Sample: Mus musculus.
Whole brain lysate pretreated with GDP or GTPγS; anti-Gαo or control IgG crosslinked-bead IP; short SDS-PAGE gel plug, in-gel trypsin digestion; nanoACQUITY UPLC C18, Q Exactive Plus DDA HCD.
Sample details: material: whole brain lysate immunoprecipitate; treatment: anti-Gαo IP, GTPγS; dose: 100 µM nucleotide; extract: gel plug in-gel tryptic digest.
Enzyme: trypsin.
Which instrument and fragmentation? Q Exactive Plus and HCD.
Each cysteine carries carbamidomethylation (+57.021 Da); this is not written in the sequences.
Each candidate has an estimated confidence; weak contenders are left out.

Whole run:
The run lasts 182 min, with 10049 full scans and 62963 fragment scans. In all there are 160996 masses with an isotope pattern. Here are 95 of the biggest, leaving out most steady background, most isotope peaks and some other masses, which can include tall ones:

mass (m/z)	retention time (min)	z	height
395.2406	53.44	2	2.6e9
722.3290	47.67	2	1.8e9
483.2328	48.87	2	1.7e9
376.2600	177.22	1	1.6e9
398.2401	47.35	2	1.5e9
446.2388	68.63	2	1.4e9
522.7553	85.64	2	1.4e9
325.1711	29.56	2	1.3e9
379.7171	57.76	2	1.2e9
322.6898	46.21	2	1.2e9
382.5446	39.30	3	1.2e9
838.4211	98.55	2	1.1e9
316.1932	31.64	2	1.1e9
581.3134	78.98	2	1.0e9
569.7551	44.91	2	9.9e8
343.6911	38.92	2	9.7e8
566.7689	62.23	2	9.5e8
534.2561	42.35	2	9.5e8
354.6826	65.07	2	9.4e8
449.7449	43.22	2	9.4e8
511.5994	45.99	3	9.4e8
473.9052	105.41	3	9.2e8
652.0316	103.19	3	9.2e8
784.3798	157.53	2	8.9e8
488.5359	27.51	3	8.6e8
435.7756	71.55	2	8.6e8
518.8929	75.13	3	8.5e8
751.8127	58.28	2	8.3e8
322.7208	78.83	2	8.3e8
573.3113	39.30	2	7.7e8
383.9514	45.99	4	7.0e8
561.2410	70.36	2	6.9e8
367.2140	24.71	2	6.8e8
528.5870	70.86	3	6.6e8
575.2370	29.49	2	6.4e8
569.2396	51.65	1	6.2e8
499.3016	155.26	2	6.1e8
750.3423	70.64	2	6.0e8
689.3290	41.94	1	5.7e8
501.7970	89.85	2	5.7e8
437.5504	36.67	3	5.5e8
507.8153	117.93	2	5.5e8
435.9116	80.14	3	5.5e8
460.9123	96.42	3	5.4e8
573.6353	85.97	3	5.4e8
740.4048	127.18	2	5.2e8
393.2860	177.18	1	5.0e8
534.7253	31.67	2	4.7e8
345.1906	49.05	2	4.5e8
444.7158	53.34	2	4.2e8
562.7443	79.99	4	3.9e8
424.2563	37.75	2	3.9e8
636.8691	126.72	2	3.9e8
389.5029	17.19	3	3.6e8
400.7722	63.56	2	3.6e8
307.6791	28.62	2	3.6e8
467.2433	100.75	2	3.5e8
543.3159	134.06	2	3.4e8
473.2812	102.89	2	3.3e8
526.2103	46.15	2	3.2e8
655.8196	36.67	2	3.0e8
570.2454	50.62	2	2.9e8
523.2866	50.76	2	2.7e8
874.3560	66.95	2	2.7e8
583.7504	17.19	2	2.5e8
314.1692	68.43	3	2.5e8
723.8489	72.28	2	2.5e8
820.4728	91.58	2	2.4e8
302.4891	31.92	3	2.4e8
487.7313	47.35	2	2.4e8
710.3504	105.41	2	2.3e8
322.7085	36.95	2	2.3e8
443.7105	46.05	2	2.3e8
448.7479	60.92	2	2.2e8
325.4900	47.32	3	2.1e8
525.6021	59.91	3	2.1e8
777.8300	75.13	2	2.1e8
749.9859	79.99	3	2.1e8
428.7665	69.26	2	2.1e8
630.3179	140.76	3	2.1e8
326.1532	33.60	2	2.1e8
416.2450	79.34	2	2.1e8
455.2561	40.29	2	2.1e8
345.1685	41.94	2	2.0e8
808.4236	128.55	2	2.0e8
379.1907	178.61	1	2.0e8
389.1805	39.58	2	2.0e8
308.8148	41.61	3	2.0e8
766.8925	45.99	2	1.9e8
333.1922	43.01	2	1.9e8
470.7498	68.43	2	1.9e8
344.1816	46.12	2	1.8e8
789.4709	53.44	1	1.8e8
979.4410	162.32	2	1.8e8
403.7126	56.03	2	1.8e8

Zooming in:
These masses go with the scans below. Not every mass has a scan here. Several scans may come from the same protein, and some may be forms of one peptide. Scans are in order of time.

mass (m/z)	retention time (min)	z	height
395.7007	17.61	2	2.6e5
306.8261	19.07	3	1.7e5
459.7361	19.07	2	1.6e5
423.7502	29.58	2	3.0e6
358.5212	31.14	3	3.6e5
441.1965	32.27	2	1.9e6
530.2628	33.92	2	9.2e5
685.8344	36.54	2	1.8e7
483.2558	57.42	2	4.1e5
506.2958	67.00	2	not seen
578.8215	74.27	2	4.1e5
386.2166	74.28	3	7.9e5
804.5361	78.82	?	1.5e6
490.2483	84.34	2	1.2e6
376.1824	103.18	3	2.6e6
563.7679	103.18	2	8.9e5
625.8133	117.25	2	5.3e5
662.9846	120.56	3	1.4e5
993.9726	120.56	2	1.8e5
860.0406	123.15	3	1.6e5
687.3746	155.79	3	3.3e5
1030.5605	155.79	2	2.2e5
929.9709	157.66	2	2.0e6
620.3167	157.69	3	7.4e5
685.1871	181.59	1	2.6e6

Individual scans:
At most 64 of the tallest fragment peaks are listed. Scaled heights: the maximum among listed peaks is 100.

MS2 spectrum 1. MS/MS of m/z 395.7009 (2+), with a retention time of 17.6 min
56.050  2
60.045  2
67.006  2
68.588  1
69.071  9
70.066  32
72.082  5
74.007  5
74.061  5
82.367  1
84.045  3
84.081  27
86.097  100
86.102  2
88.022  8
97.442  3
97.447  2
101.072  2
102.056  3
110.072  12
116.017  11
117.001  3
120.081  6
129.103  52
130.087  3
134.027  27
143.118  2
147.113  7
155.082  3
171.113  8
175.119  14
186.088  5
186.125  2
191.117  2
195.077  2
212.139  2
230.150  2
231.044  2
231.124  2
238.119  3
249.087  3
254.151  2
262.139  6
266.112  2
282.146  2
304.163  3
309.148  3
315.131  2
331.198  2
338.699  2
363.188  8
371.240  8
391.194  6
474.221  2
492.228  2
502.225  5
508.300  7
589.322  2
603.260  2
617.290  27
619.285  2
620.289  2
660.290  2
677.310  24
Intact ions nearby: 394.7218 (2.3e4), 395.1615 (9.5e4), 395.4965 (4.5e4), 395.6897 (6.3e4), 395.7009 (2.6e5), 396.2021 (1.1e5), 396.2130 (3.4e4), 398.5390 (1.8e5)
Ions assigned: y1 at 147.113 | y2 at 262.139 | y3 at 363.188 | y4 at 492.228 | y5 at 620.289 | y6 at 677.310 | b2 at 171.113 | y1-H2O at 129.103 | y1-NH3 at 130.087 | y4-H2O at 474.221 | y5-NH3 at 603.260 | b3-NH3 at 282.146 | a2 at 143.118 | int. GQE at 315.131 | T immonium at 74.061 | E-H2O immonium at 84.045 | K-NH3 immonium at 84.081 | L/I immonium at 86.097 | Q immonium at 101.072 | E immonium at 102.056
Proposed peptides:
* IGQETDK (0.85)
* LGQETDK (0.15)
Leucine and isoleucine cannot be told apart here.
Source protein: Nck-associated protein 1 (Nckap1, P28660) (or a close relative)

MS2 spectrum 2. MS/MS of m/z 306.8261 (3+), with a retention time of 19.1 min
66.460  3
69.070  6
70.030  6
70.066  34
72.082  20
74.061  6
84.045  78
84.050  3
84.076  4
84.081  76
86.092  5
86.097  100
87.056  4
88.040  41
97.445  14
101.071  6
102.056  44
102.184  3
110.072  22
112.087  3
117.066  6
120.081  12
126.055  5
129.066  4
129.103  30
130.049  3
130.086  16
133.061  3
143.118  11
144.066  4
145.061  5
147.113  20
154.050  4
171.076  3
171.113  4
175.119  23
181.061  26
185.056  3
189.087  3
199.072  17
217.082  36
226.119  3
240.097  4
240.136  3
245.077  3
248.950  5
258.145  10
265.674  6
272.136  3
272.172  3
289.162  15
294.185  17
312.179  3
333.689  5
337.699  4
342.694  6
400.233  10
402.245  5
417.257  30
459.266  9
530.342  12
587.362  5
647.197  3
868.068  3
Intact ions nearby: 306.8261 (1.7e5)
Ions assigned: y1 at 147.113 | y1++ at 74.061 | y3 at 417.257 | y4 at 530.342 | y4++ at 265.674 | y5 at 587.362 | y5++ at 294.185 | y6++ at 337.699 | b2 at 245.077 | y1-H2O at 129.103 | y1-NH3 at 130.086 | y3-NH3 at 400.233 | a1 at 88.040 | a2 at 217.082 | int. SGL-H2O at 240.136 | int. SGL at 258.145 | E-H2O immonium at 84.045 | K-NH3 immonium at 84.081 | L/I immonium at 86.097 | N immonium at 87.056 | E immonium at 102.056 | R-NH3 immonium at 112.087
Proposed peptides:
* DESGLNRK (0.99)
Source protein: Septin-5 (Septin5, Q9Z2Q6) (or a close relative)

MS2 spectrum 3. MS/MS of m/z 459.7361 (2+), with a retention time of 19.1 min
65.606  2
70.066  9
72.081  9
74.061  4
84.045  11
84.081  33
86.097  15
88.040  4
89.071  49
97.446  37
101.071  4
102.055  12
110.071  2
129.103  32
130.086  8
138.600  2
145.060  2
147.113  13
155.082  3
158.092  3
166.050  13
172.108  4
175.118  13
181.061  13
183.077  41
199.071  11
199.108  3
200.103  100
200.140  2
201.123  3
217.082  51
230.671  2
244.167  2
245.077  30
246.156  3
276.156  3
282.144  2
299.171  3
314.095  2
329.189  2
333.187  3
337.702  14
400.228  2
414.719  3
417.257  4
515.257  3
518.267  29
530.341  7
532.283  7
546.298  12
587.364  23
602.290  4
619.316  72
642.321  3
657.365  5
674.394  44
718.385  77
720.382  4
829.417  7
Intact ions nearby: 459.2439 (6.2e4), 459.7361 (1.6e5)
Same neutral mass as scan 2, in a different charge state and at about the same time. Recurring here: scan 2's b2, y1, y3, y4, y5 and y6++.
Ions assigned: y1 at 147.113 | y3 at 417.257 | y4 at 530.341 | y5 at 587.364 | y6 at 674.394 | y6++ at 337.702 | b2 at 245.077 | y1-H2O at 129.103 | y1-NH3 at 130.086 | y3-NH3 at 400.228 | y6-NH3 at 657.365 | y6-NH3++ at 329.189 | b3-H2O at 314.095 | a1 at 88.040 | a2 at 217.082 | E-H2O immonium at 84.045 | K-NH3 immonium at 84.081 | L/I immonium at 86.097 | E immonium at 102.055
Proposed peptides:
* DESGLNRK (0.99)
Source protein: Septin-5 (Septin5, Q9Z2Q6) (or a close relative)

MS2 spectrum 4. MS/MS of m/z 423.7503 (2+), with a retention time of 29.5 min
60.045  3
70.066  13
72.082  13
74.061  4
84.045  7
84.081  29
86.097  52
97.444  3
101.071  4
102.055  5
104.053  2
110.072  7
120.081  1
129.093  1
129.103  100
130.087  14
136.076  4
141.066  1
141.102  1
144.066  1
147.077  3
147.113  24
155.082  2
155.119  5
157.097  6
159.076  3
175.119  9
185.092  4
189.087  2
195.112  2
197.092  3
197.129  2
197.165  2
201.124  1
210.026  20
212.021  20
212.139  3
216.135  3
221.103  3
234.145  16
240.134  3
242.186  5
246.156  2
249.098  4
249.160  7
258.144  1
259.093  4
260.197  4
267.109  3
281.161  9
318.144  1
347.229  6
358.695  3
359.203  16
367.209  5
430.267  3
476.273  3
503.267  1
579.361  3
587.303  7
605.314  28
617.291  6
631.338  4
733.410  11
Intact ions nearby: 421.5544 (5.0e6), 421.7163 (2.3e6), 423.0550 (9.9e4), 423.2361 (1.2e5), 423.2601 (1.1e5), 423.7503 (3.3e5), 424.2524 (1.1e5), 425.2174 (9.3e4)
Ions assigned: y1 at 147.113 | y2 at 234.145 | y3 at 347.229 | y4 at 476.273 | y5 at 605.314 | y6 at 733.410 | y6++ at 367.209 | b2 at 242.186 | y1-H2O at 129.103 | y1-NH3 at 130.087 | y2-H2O at 216.135 | y5-H2O at 587.303 | y6-NH3++ at 358.695 | S immonium at 60.045 | E-H2O immonium at 84.045 | K-NH3 immonium at 84.081 | L/I immonium at 86.097 | E immonium at 102.055
Proposed peptides:
* LKEEISK (0.90)

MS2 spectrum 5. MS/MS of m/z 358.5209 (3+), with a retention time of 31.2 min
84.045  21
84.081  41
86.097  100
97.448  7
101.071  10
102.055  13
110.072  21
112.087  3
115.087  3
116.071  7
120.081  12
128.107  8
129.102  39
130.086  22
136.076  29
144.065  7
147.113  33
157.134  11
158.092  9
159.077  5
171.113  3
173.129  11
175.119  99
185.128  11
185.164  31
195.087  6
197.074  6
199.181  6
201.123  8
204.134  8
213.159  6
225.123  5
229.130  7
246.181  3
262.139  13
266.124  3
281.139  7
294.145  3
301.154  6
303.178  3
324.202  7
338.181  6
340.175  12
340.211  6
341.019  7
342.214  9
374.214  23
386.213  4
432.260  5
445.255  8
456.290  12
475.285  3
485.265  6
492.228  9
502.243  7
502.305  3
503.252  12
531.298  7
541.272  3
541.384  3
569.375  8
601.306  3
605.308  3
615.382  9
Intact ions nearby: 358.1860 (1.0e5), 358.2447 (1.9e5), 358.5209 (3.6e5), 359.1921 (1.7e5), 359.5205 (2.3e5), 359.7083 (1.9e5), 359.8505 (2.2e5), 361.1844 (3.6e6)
Ions assigned: y1 at 175.119 | y2 at 303.178 | y3 at 374.214 | y4 at 445.255 | b2 at 201.123 | b3 at 338.181 | y1-NH3 at 158.092 | a2 at 173.129 | Q-NH3 immonium at 84.045 | L/I immonium at 86.097 | Q immonium at 101.071 | H immonium at 110.072 | R-NH3 immonium at 112.087 | Y immonium at 136.076
Proposed peptides:
* SLHQYAAQR (0.99)
Source protein: Dymeclin (Dym, Q8CHY3)

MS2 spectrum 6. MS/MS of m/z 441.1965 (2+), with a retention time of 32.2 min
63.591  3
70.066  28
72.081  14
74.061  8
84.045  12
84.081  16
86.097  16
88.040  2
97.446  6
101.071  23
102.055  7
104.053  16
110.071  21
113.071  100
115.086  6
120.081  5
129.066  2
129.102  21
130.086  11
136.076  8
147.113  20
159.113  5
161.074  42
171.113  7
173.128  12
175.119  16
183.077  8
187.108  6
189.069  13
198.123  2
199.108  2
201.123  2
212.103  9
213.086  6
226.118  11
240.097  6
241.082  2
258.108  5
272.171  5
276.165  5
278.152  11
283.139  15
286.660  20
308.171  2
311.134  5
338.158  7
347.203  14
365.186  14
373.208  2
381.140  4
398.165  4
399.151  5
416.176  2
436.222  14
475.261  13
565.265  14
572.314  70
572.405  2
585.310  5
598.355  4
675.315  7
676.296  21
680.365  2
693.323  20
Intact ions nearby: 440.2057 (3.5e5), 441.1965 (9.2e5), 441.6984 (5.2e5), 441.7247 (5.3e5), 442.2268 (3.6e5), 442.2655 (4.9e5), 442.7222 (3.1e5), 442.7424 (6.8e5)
Ions assigned: y1 at 147.113 | y2 at 278.152 | y3 at 365.186 | y4 at 436.222 | y5 at 565.265 | y5++ at 283.139 | y6 at 693.323 | b2 at 189.069 | y1-H2O at 129.102 | y1-NH3 at 130.086 | y6-H2O at 675.315 | y6-NH3 at 676.296 | y6-H2O++ at 338.158 | a2 at 161.074 | int. QEAS at 416.176 | E-H2O immonium at 84.045 | K-NH3 immonium at 84.081 | Q immonium at 101.071 | E immonium at 102.055 | M immonium at 104.053
Proposed peptides:
* GMQEASMK (0.99)
Source protein: Amphiphysin (Amph, Q7TQF7)

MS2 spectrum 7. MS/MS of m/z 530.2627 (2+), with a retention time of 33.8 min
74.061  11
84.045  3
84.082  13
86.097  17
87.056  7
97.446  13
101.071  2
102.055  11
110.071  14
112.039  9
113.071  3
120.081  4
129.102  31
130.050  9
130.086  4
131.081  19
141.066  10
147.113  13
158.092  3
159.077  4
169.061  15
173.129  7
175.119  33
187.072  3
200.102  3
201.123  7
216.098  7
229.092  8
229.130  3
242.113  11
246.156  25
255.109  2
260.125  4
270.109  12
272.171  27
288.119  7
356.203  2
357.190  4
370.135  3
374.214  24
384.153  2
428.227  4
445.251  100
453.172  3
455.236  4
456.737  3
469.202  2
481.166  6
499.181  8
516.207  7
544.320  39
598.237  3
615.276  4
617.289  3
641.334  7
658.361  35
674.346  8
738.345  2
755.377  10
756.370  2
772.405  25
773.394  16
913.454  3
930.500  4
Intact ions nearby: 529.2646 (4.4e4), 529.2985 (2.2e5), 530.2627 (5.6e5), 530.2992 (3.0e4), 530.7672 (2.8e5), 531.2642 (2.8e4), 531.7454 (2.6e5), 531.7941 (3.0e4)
Ions assigned: y1 at 175.119 | y2 at 246.156 | y3 at 374.214 | y4 at 445.251 | y5 at 544.320 | y6 at 658.361 | y7 at 772.405 | b1 at 130.050 | b2 at 187.072 | b3 at 288.119 | b5 at 516.207 | b6 at 615.276 | y1-NH3 at 158.092 | y2-NH3 at 229.130 | y3-H2O at 356.203 | y3-NH3 at 357.190 | y4-NH3 at 428.227 | y6-NH3 at 641.334 | y7-NH3 at 755.377 | y9-NH3 at 913.454 | y9-H2O++ at 456.737 | b2-H2O at 169.061 | b3-H2O at 270.109 | b4-H2O at 384.153 | b5-NH3 at 499.181 | a1 at 102.055 | a2 at 159.077 | a3 at 260.125 | int. AQ at 200.102 | int. TN at 216.098 | int. NN at 229.092 | T immonium at 74.061 | Q-NH3 immonium at 84.045 | N immonium at 87.056 | Q immonium at 101.071
Proposed peptides:
* [Acetyl]-SGTNNVAQAR (0.99)
Source protein: Guanine nucleotide-binding protein G(I)/G(S)/G(O) subunit gamma-7 (Gng7, Q61016)

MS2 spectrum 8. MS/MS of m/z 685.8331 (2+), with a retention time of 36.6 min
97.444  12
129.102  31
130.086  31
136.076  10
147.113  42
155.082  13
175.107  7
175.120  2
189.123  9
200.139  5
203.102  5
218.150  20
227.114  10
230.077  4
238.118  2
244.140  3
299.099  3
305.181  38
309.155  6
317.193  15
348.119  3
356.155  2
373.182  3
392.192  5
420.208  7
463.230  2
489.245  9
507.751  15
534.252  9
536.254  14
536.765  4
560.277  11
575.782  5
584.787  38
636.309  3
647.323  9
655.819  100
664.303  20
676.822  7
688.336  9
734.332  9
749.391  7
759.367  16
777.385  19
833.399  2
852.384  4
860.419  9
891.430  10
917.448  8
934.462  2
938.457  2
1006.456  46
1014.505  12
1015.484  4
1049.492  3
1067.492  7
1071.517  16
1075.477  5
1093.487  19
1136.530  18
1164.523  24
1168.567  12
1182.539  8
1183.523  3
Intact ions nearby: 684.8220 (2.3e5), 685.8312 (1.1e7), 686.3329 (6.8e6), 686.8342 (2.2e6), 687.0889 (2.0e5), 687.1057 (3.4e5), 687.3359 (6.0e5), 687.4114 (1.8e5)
Ions assigned: y1 at 175.120 | y3 at 317.193 | y5 at 489.245 | y6 at 560.277 | y7 at 688.336 | y8 at 759.367 | y9 at 860.419 | y10 at 917.448 | y11 at 1014.505 | y11++ at 507.751 | y12 at 1071.517 | y13 at 1168.567 | y13++ at 584.787 | b2 at 203.102 | y13-H2O++ at 575.782 | a2 at 175.107 | int. PGPG at 309.155
Proposed peptides:
* TTPGPGTAQAGDAAR (0.90)
Source protein: Synaptogyrin-3 (Syngr3, Q8R191)

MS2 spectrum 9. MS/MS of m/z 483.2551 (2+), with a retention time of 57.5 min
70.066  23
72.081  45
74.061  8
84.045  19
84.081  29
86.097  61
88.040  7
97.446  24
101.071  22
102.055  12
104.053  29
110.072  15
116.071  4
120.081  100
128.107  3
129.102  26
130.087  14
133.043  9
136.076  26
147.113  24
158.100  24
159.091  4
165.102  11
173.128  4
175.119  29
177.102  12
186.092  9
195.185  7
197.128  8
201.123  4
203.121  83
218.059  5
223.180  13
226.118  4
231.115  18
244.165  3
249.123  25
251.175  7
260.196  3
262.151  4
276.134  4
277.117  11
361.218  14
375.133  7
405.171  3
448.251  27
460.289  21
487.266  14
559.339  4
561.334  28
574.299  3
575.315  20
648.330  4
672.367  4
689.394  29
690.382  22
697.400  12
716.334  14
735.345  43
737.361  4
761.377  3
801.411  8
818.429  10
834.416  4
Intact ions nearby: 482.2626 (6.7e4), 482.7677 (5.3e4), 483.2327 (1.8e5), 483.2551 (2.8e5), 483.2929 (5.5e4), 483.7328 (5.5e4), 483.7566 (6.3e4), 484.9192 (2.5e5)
Ions assigned: y1 at 175.119 | y3 at 361.218 | y4 at 448.251 | y5 at 561.334 | y6 at 689.394 | y7 at 818.429 | b2 at 277.117 | b3 at 405.171 | y6-NH3 at 672.367 | y7-NH3 at 801.411 | a2 at 249.123 | V immonium at 72.081 | Q-NH3 immonium at 84.045 | L/I immonium at 86.097 | Q immonium at 101.071 | F immonium at 120.081
Proposed peptides:
* FQ[Deamidated]QISSVR (0.95)
* FQQ[Deamidated]ISSVR (0.05)
The peaks do not settle the modification site.
Source protein: Synaptogyrin-3 (Syngr3, Q8R191)

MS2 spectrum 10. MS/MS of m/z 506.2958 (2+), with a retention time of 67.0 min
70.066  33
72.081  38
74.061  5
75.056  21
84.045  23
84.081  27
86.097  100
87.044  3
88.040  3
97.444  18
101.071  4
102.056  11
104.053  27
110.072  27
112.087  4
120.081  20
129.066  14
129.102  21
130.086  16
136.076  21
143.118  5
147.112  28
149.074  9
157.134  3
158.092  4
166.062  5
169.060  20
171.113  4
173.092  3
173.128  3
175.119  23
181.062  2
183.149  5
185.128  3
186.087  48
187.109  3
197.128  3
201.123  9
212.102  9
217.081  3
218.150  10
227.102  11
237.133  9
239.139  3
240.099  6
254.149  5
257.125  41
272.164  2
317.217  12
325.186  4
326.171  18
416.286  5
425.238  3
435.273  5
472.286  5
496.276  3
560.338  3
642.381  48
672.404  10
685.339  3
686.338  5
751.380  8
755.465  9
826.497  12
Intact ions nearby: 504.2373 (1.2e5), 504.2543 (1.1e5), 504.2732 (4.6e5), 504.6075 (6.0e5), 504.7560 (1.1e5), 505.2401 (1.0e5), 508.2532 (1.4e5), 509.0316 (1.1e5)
Ions assigned: y1 at 147.112 | y2 at 218.150 | y3 at 317.217 | y4 at 416.286 | y6 at 642.381 | y7 at 755.465 | y8 at 826.497 | b2 at 186.087 | b3 at 257.125 | y1-H2O at 129.102 | y1-NH3 at 130.086 | y2-NH3 at 201.123 | b2-NH3 at 169.060 | b3-NH3 at 240.099 | a2 at 158.092 | int. VA-CO at 143.118 | int. AL-CO at 157.134 | int. VA at 171.113 | int. AL at 185.128 | int. PE at 227.102 | int. PEV at 326.171 | int. PEVV at 425.238 | int. PEVVA at 496.276 | P immonium at 70.066 | V immonium at 72.081 | E-H2O immonium at 84.045 | K-NH3 immonium at 84.081 | L/I immonium at 86.097 | Q immonium at 101.071 | E immonium at 102.056
Proposed peptides:
* GQALPEVVAK (0.99)
Source protein: Cytosolic 10-formyltetrahydrofolate dehydrogenase (Aldh1l1, Q8R0Y6)

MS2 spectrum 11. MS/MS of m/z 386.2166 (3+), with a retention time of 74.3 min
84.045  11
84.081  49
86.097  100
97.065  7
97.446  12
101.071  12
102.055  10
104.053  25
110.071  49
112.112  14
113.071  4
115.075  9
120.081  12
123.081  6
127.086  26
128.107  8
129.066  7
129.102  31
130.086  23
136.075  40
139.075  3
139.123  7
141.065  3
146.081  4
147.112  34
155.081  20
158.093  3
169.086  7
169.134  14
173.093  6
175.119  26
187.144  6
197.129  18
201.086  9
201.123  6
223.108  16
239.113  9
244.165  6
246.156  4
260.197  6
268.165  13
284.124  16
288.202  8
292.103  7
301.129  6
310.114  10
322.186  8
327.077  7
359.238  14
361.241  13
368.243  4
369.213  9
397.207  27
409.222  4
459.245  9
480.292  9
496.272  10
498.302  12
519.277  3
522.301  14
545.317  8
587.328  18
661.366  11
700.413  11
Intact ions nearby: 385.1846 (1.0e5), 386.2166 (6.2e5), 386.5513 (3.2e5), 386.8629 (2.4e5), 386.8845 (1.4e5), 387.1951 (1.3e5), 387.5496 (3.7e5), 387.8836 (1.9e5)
Ions assigned: y1 at 147.112 | y2 at 260.197 | y3 at 361.241 | y4 at 498.302 | y5 at 661.366 | b2 at 197.129 | b3 at 268.165 | b4 at 397.207 | b5 at 496.272 | y1-H2O at 129.102 | y1-NH3 at 130.086 | y4-H2O at 480.292 | a1 at 112.112 | a2 at 169.134 | a4 at 369.213 | int. GA-CO at 101.071 | int. GA at 129.066 | int. AE-CO at 173.093 | int. AE at 201.086 | int. HT at 239.113 | int. YH at 301.129 | E-H2O immonium at 84.045 | K-NH3 immonium at 84.081 | L/I immonium at 86.097 | E immonium at 102.055 | H immonium at 110.071 | Y immonium at 136.075
Proposed peptides:
* [Delta:H(2)C(2)]-LGAEVYHTLK (0.90)
Source protein: Gamma-enolase (Eno2, P17183)

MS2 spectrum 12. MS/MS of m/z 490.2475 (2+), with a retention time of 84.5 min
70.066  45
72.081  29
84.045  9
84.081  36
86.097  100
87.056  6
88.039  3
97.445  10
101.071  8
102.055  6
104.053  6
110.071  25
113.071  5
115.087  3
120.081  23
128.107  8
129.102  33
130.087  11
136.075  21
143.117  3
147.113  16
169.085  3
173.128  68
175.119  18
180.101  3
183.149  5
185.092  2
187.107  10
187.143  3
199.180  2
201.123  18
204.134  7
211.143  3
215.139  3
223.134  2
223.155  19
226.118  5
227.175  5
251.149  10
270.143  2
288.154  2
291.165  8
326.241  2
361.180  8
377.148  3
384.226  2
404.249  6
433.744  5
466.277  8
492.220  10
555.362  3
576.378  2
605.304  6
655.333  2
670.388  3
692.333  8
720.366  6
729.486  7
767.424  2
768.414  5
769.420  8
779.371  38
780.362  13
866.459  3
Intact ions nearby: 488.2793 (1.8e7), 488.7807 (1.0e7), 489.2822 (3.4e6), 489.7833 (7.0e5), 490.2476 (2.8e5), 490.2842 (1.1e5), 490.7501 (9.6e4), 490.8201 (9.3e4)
Ions assigned: y1 at 175.119 | y3 at 361.180 | y4 at 492.220 | y5 at 605.304 | y6 at 692.333 | y7 at 779.371 | b2 at 201.123 | b3 at 288.154 | b3-H2O at 270.143 | a2 at 173.128 | E-H2O immonium at 84.045 | L/I immonium at 86.097 | E immonium at 102.055 | M immonium at 104.053
Proposed peptides:
* SLSSLMGER (0.99)
Source protein: Proton myo-inositol cotransporter (Slc2a13, Q3UHK1)

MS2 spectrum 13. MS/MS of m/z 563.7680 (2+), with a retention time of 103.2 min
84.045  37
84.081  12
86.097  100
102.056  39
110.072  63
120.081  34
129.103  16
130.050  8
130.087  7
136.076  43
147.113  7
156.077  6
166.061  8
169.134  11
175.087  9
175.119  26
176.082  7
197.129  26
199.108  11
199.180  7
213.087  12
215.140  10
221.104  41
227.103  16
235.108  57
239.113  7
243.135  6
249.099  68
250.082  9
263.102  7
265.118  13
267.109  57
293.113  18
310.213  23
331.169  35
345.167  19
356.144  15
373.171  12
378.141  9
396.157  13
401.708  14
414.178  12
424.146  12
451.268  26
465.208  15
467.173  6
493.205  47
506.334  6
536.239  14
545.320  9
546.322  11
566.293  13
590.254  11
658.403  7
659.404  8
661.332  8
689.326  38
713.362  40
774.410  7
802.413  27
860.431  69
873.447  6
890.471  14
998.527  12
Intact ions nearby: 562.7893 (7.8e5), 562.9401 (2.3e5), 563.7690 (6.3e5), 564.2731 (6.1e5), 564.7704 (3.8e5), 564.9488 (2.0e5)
Ions assigned: y1 at 175.119 | y3 at 451.268 | y4 at 566.293 | y5 at 713.362 | y6 at 860.431 | b2 at 267.109 | b3 at 414.178 | b2-H2O at 249.099 | a1 at 102.056 | a2 at 239.113 | int. FD-CO at 235.108 | int. FD at 263.102 | E-H2O immonium at 84.045 | L/I immonium at 86.097 | H immonium at 110.072 | F immonium at 120.081 | Y immonium at 136.076
Proposed peptides:
* EHFFDLYR (0.99)
Source protein: Ankyrin-2 (Ank2, Q8C8R3)

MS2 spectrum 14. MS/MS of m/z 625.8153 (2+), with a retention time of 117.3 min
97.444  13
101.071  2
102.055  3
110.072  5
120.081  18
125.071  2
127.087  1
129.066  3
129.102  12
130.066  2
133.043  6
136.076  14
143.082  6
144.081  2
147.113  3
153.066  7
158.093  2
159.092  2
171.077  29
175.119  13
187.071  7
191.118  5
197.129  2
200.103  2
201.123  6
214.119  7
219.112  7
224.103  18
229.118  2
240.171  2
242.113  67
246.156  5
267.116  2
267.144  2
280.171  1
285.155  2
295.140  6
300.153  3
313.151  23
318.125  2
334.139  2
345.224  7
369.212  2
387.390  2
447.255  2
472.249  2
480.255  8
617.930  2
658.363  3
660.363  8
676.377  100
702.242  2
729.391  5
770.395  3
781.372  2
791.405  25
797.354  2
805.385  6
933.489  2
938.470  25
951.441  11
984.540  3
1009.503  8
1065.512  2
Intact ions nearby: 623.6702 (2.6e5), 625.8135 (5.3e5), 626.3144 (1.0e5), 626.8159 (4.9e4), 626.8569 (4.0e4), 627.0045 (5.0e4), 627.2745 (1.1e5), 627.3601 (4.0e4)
Ions assigned: y1 at 175.119 | y2 at 246.156 | y4 at 480.255 | y6 at 676.377 | y7 at 791.405 | y8 at 938.470 | y9 at 1009.503 | b2 at 171.077 | b3 at 242.113 | b4 at 313.151 | y1-NH3 at 158.093 | y6-H2O at 658.363 | b2-H2O at 153.066 | b3-H2O at 224.103 | b4-H2O at 295.140 | a2 at 143.082 | a3 at 214.119 | a4 at 285.155 | int. GA-CO at 101.071 | int. GA at 129.066 | int. AF-CO at 191.118 | int. PV at 197.129 | int. GAA at 200.103 | int. AF at 219.112 | int. AFD at 334.139 | F immonium at 120.081
Proposed peptides:
* [Acetyl]-AGAAFDPVSFAR (0.85)
Source protein: Synaptogyrin-3 (Syngr3, Q8R191)

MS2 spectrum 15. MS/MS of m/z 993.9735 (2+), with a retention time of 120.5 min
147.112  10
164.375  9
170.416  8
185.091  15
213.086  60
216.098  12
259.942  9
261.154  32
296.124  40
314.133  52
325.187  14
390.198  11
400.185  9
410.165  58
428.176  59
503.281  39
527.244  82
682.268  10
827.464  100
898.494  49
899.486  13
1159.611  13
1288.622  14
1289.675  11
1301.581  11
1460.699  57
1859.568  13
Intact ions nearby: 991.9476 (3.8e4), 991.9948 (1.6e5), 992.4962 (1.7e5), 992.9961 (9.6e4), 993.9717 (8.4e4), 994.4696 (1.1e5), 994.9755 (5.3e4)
Ions assigned: y1 at 147.112 | y2 at 261.154 | y3 at 390.198 | y4 at 503.281 | y7 at 827.464 | y8 at 898.494 | y11 at 1159.611 | y14 at 1460.699 | b2 at 213.086 | b3 at 314.133 | b4 at 428.176 | b5 at 527.244 | b3-H2O at 296.124 | b4-H2O at 410.165 | b7-NH3 at 682.268 | a2 at 185.091 | int. TN at 216.098 | int. PNI at 325.187
Proposed peptides:
* [Delta:H(2)C(2)]-DATNVGDEGGFAPNILENK (0.90)
Source protein: Alpha-enolase (Eno1, P17182)

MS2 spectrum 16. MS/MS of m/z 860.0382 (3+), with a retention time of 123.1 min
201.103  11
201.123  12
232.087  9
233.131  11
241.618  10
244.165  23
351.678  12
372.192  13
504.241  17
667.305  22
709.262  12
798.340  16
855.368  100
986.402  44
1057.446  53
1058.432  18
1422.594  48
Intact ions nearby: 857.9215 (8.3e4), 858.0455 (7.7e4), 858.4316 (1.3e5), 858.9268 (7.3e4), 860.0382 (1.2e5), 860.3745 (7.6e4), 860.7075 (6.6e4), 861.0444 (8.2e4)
Ions assigned: y4 at 504.241 | y5 at 667.305 | y6 at 798.340 | y7 at 855.368 | y8 at 986.402 | y9 at 1057.446 | b2 at 201.123 | b13 at 1422.594 | y3-H2O at 372.192
Proposed peptides:
* VTYMVHDFEEGGGVAMGMYNQDK (0.90)
Source protein: Isocitrate dehydrogenase [NADP] cytoplasmic (Idh1, O88844)

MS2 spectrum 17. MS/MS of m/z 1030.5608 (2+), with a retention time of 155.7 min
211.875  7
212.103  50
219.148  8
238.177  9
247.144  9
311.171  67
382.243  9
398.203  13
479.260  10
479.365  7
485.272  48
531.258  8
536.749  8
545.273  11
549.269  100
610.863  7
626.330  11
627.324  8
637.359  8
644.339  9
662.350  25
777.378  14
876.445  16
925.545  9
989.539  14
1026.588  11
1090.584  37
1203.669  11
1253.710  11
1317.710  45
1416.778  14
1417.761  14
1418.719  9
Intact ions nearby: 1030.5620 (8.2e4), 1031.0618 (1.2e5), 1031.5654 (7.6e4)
Ions assigned: y5 at 549.269 | y6 at 662.350 | y7 at 777.378 | y8 at 876.445 | y9 at 989.539 | y10 at 1090.584 | y11 at 1203.669 | y12 at 1317.710 | y13 at 1416.778 | b2 at 247.144 | b5 at 545.273 | b6 at 644.339 | y5-CH4SO at 485.272 | y5-H2O at 531.258 | y10-CH4SO at 1026.588 | y12-CH4SO at 1253.710 | b6-H2O at 626.330 | a2 at 219.148 | int. PN at 212.103 | int. PNV at 311.171 | int. SPNV at 398.203
Proposed peptides:
* VFSPNVVNLTLVDLPGM[Oxidation]TK (0.99)
Source protein: Dynamin-1-like protein (Dnm1l, Q8K1M6)

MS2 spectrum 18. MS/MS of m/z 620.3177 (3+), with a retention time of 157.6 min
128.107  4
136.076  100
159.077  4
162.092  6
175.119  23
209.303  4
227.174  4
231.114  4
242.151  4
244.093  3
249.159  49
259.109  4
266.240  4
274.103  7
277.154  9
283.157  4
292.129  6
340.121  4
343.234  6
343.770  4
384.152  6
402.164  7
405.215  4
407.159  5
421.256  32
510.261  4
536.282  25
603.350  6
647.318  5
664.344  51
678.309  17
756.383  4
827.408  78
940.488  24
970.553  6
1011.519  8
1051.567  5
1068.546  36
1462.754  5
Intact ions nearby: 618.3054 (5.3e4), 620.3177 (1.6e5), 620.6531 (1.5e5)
Ions assigned: y1 at 175.119 | y3 at 421.256 | y4 at 536.282 | y5 at 664.344 | y6 at 827.408 | y7 at 940.488 | y8 at 1011.519 | y9 at 1068.546 | b2 at 277.154 | b6 at 678.309 | y5-NH3 at 647.318 | a2 at 249.159 | int. TG at 159.077 | int. QL at 242.151 | int. DQ at 244.093 | int. TGD at 274.103 | int. YQ at 292.129 | int. TGDQ at 402.164 | int. LYQ at 405.215 | int. YQD at 407.159 | Y immonium at 136.076
Proposed peptides:
* YITGDQLGALYQDFVR (0.99)
Source protein: Gamma-enolase (Eno2, P17183)

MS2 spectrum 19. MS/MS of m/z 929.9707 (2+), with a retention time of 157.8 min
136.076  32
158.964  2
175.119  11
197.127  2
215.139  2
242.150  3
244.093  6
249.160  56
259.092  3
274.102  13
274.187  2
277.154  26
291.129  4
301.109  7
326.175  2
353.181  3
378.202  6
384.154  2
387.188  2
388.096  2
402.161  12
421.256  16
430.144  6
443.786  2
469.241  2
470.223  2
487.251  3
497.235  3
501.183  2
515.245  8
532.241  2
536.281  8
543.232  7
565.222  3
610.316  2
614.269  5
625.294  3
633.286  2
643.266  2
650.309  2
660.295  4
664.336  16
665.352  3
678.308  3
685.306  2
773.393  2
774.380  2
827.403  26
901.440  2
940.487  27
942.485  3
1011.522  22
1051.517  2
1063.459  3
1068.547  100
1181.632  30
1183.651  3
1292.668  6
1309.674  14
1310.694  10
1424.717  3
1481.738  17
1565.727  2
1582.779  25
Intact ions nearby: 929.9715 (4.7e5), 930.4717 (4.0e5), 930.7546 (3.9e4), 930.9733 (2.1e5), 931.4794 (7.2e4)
The same neutral mass as scan 18, in a different charge state and at about the same time. Shared peaks include scan 18's y1, y3, y4, y5, y6, y7, y8 and y9.
Ions assigned: y1 at 175.119 | y2 at 274.187 | y3 at 421.256 | y4 at 536.281 | y5 at 664.336 | y6 at 827.403 | y7 at 940.487 | y8 at 1011.522 | y9 at 1068.547 | y10 at 1181.632 | y12 at 1424.717 | y13 at 1481.738 | y14 at 1582.779 | b2 at 277.154 | b3 at 378.202 | b6 at 678.308 | y9-NH3 at 1051.517 | y11-NH3 at 1292.668 | b5-H2O at 532.241 | b6-H2O at 660.295 | b9-H2O at 901.440 | a2 at 249.160 | a6 at 650.309 | int. IT-H2O at 197.127 | int. IT at 215.139 | int. QL at 242.150 | int. DQ at 244.093 | int. TGD at 274.102 | int. ITGD at 387.188 | int. TGDQ at 402.161 | Y immonium at 136.076
Proposed peptides:
* YITGDQLGALYQDFVR (0.99)
Source protein: Gamma-enolase (Eno2, P17183)

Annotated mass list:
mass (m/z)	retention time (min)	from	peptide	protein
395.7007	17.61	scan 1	IGQETDK	Nckap1 (or a close relative)
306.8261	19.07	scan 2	DESGLNRK	Septin5 (or a close relative)
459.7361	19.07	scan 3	DESGLNRK	Septin5 (or a close relative)
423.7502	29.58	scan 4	LKEEISK	-
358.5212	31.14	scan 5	SLHQYAAQR	Dym
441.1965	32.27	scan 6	GMQEASMK	Amph
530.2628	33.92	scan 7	[Acetyl]-SGTNNVAQAR	Gng7
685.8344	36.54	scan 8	TTPGPGTAQAGDAAR	Syngr3
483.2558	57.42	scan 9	FQ[Deamidated]QISSVR (site uncertain)	Syngr3
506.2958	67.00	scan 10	GQALPEVVAK	Aldh1l1
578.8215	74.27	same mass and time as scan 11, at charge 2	[Delta:H(2)C(2)]-LGAEVYHTLK	Eno2
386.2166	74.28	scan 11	[Delta:H(2)C(2)]-LGAEVYHTLK	Eno2
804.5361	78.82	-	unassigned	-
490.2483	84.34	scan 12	SLSSLMGER	Slc2a13
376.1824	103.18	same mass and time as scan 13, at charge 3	EHFFDLYR	Ank2
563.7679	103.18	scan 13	EHFFDLYR	Ank2
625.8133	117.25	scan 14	[Acetyl]-AGAAFDPVSFAR	Syngr3
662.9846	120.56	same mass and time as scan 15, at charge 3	[Delta:H(2)C(2)]-DATNVGDEGGFAPNILENK	Eno1
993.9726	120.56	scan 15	[Delta:H(2)C(2)]-DATNVGDEGGFAPNILENK	Eno1
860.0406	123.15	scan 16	VTYMVHDFEEGGGVAMGMYNQDK	Idh1
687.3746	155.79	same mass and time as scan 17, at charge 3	VFSPNVVNLTLVDLPGM[Oxidation]TK	Dnm1l
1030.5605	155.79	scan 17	VFSPNVVNLTLVDLPGM[Oxidation]TK	Dnm1l
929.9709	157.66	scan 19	YITGDQLGALYQDFVR	Eno2
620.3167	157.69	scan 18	YITGDQLGALYQDFVR	Eno2
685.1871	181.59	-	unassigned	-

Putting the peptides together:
- Scans 8, 9 and 14: 3 peptides of Synaptogyrin-3 (Syngr3, Q8R191). These scans cover residues 11-22, 92-99 and 133-147 of its 229 residues.
- Scans 11, 18 and 19: 2 peptides of Gamma-enolase (Eno2, P17183). These scans cover residues 184-193 and 270-285 of its 434 residues.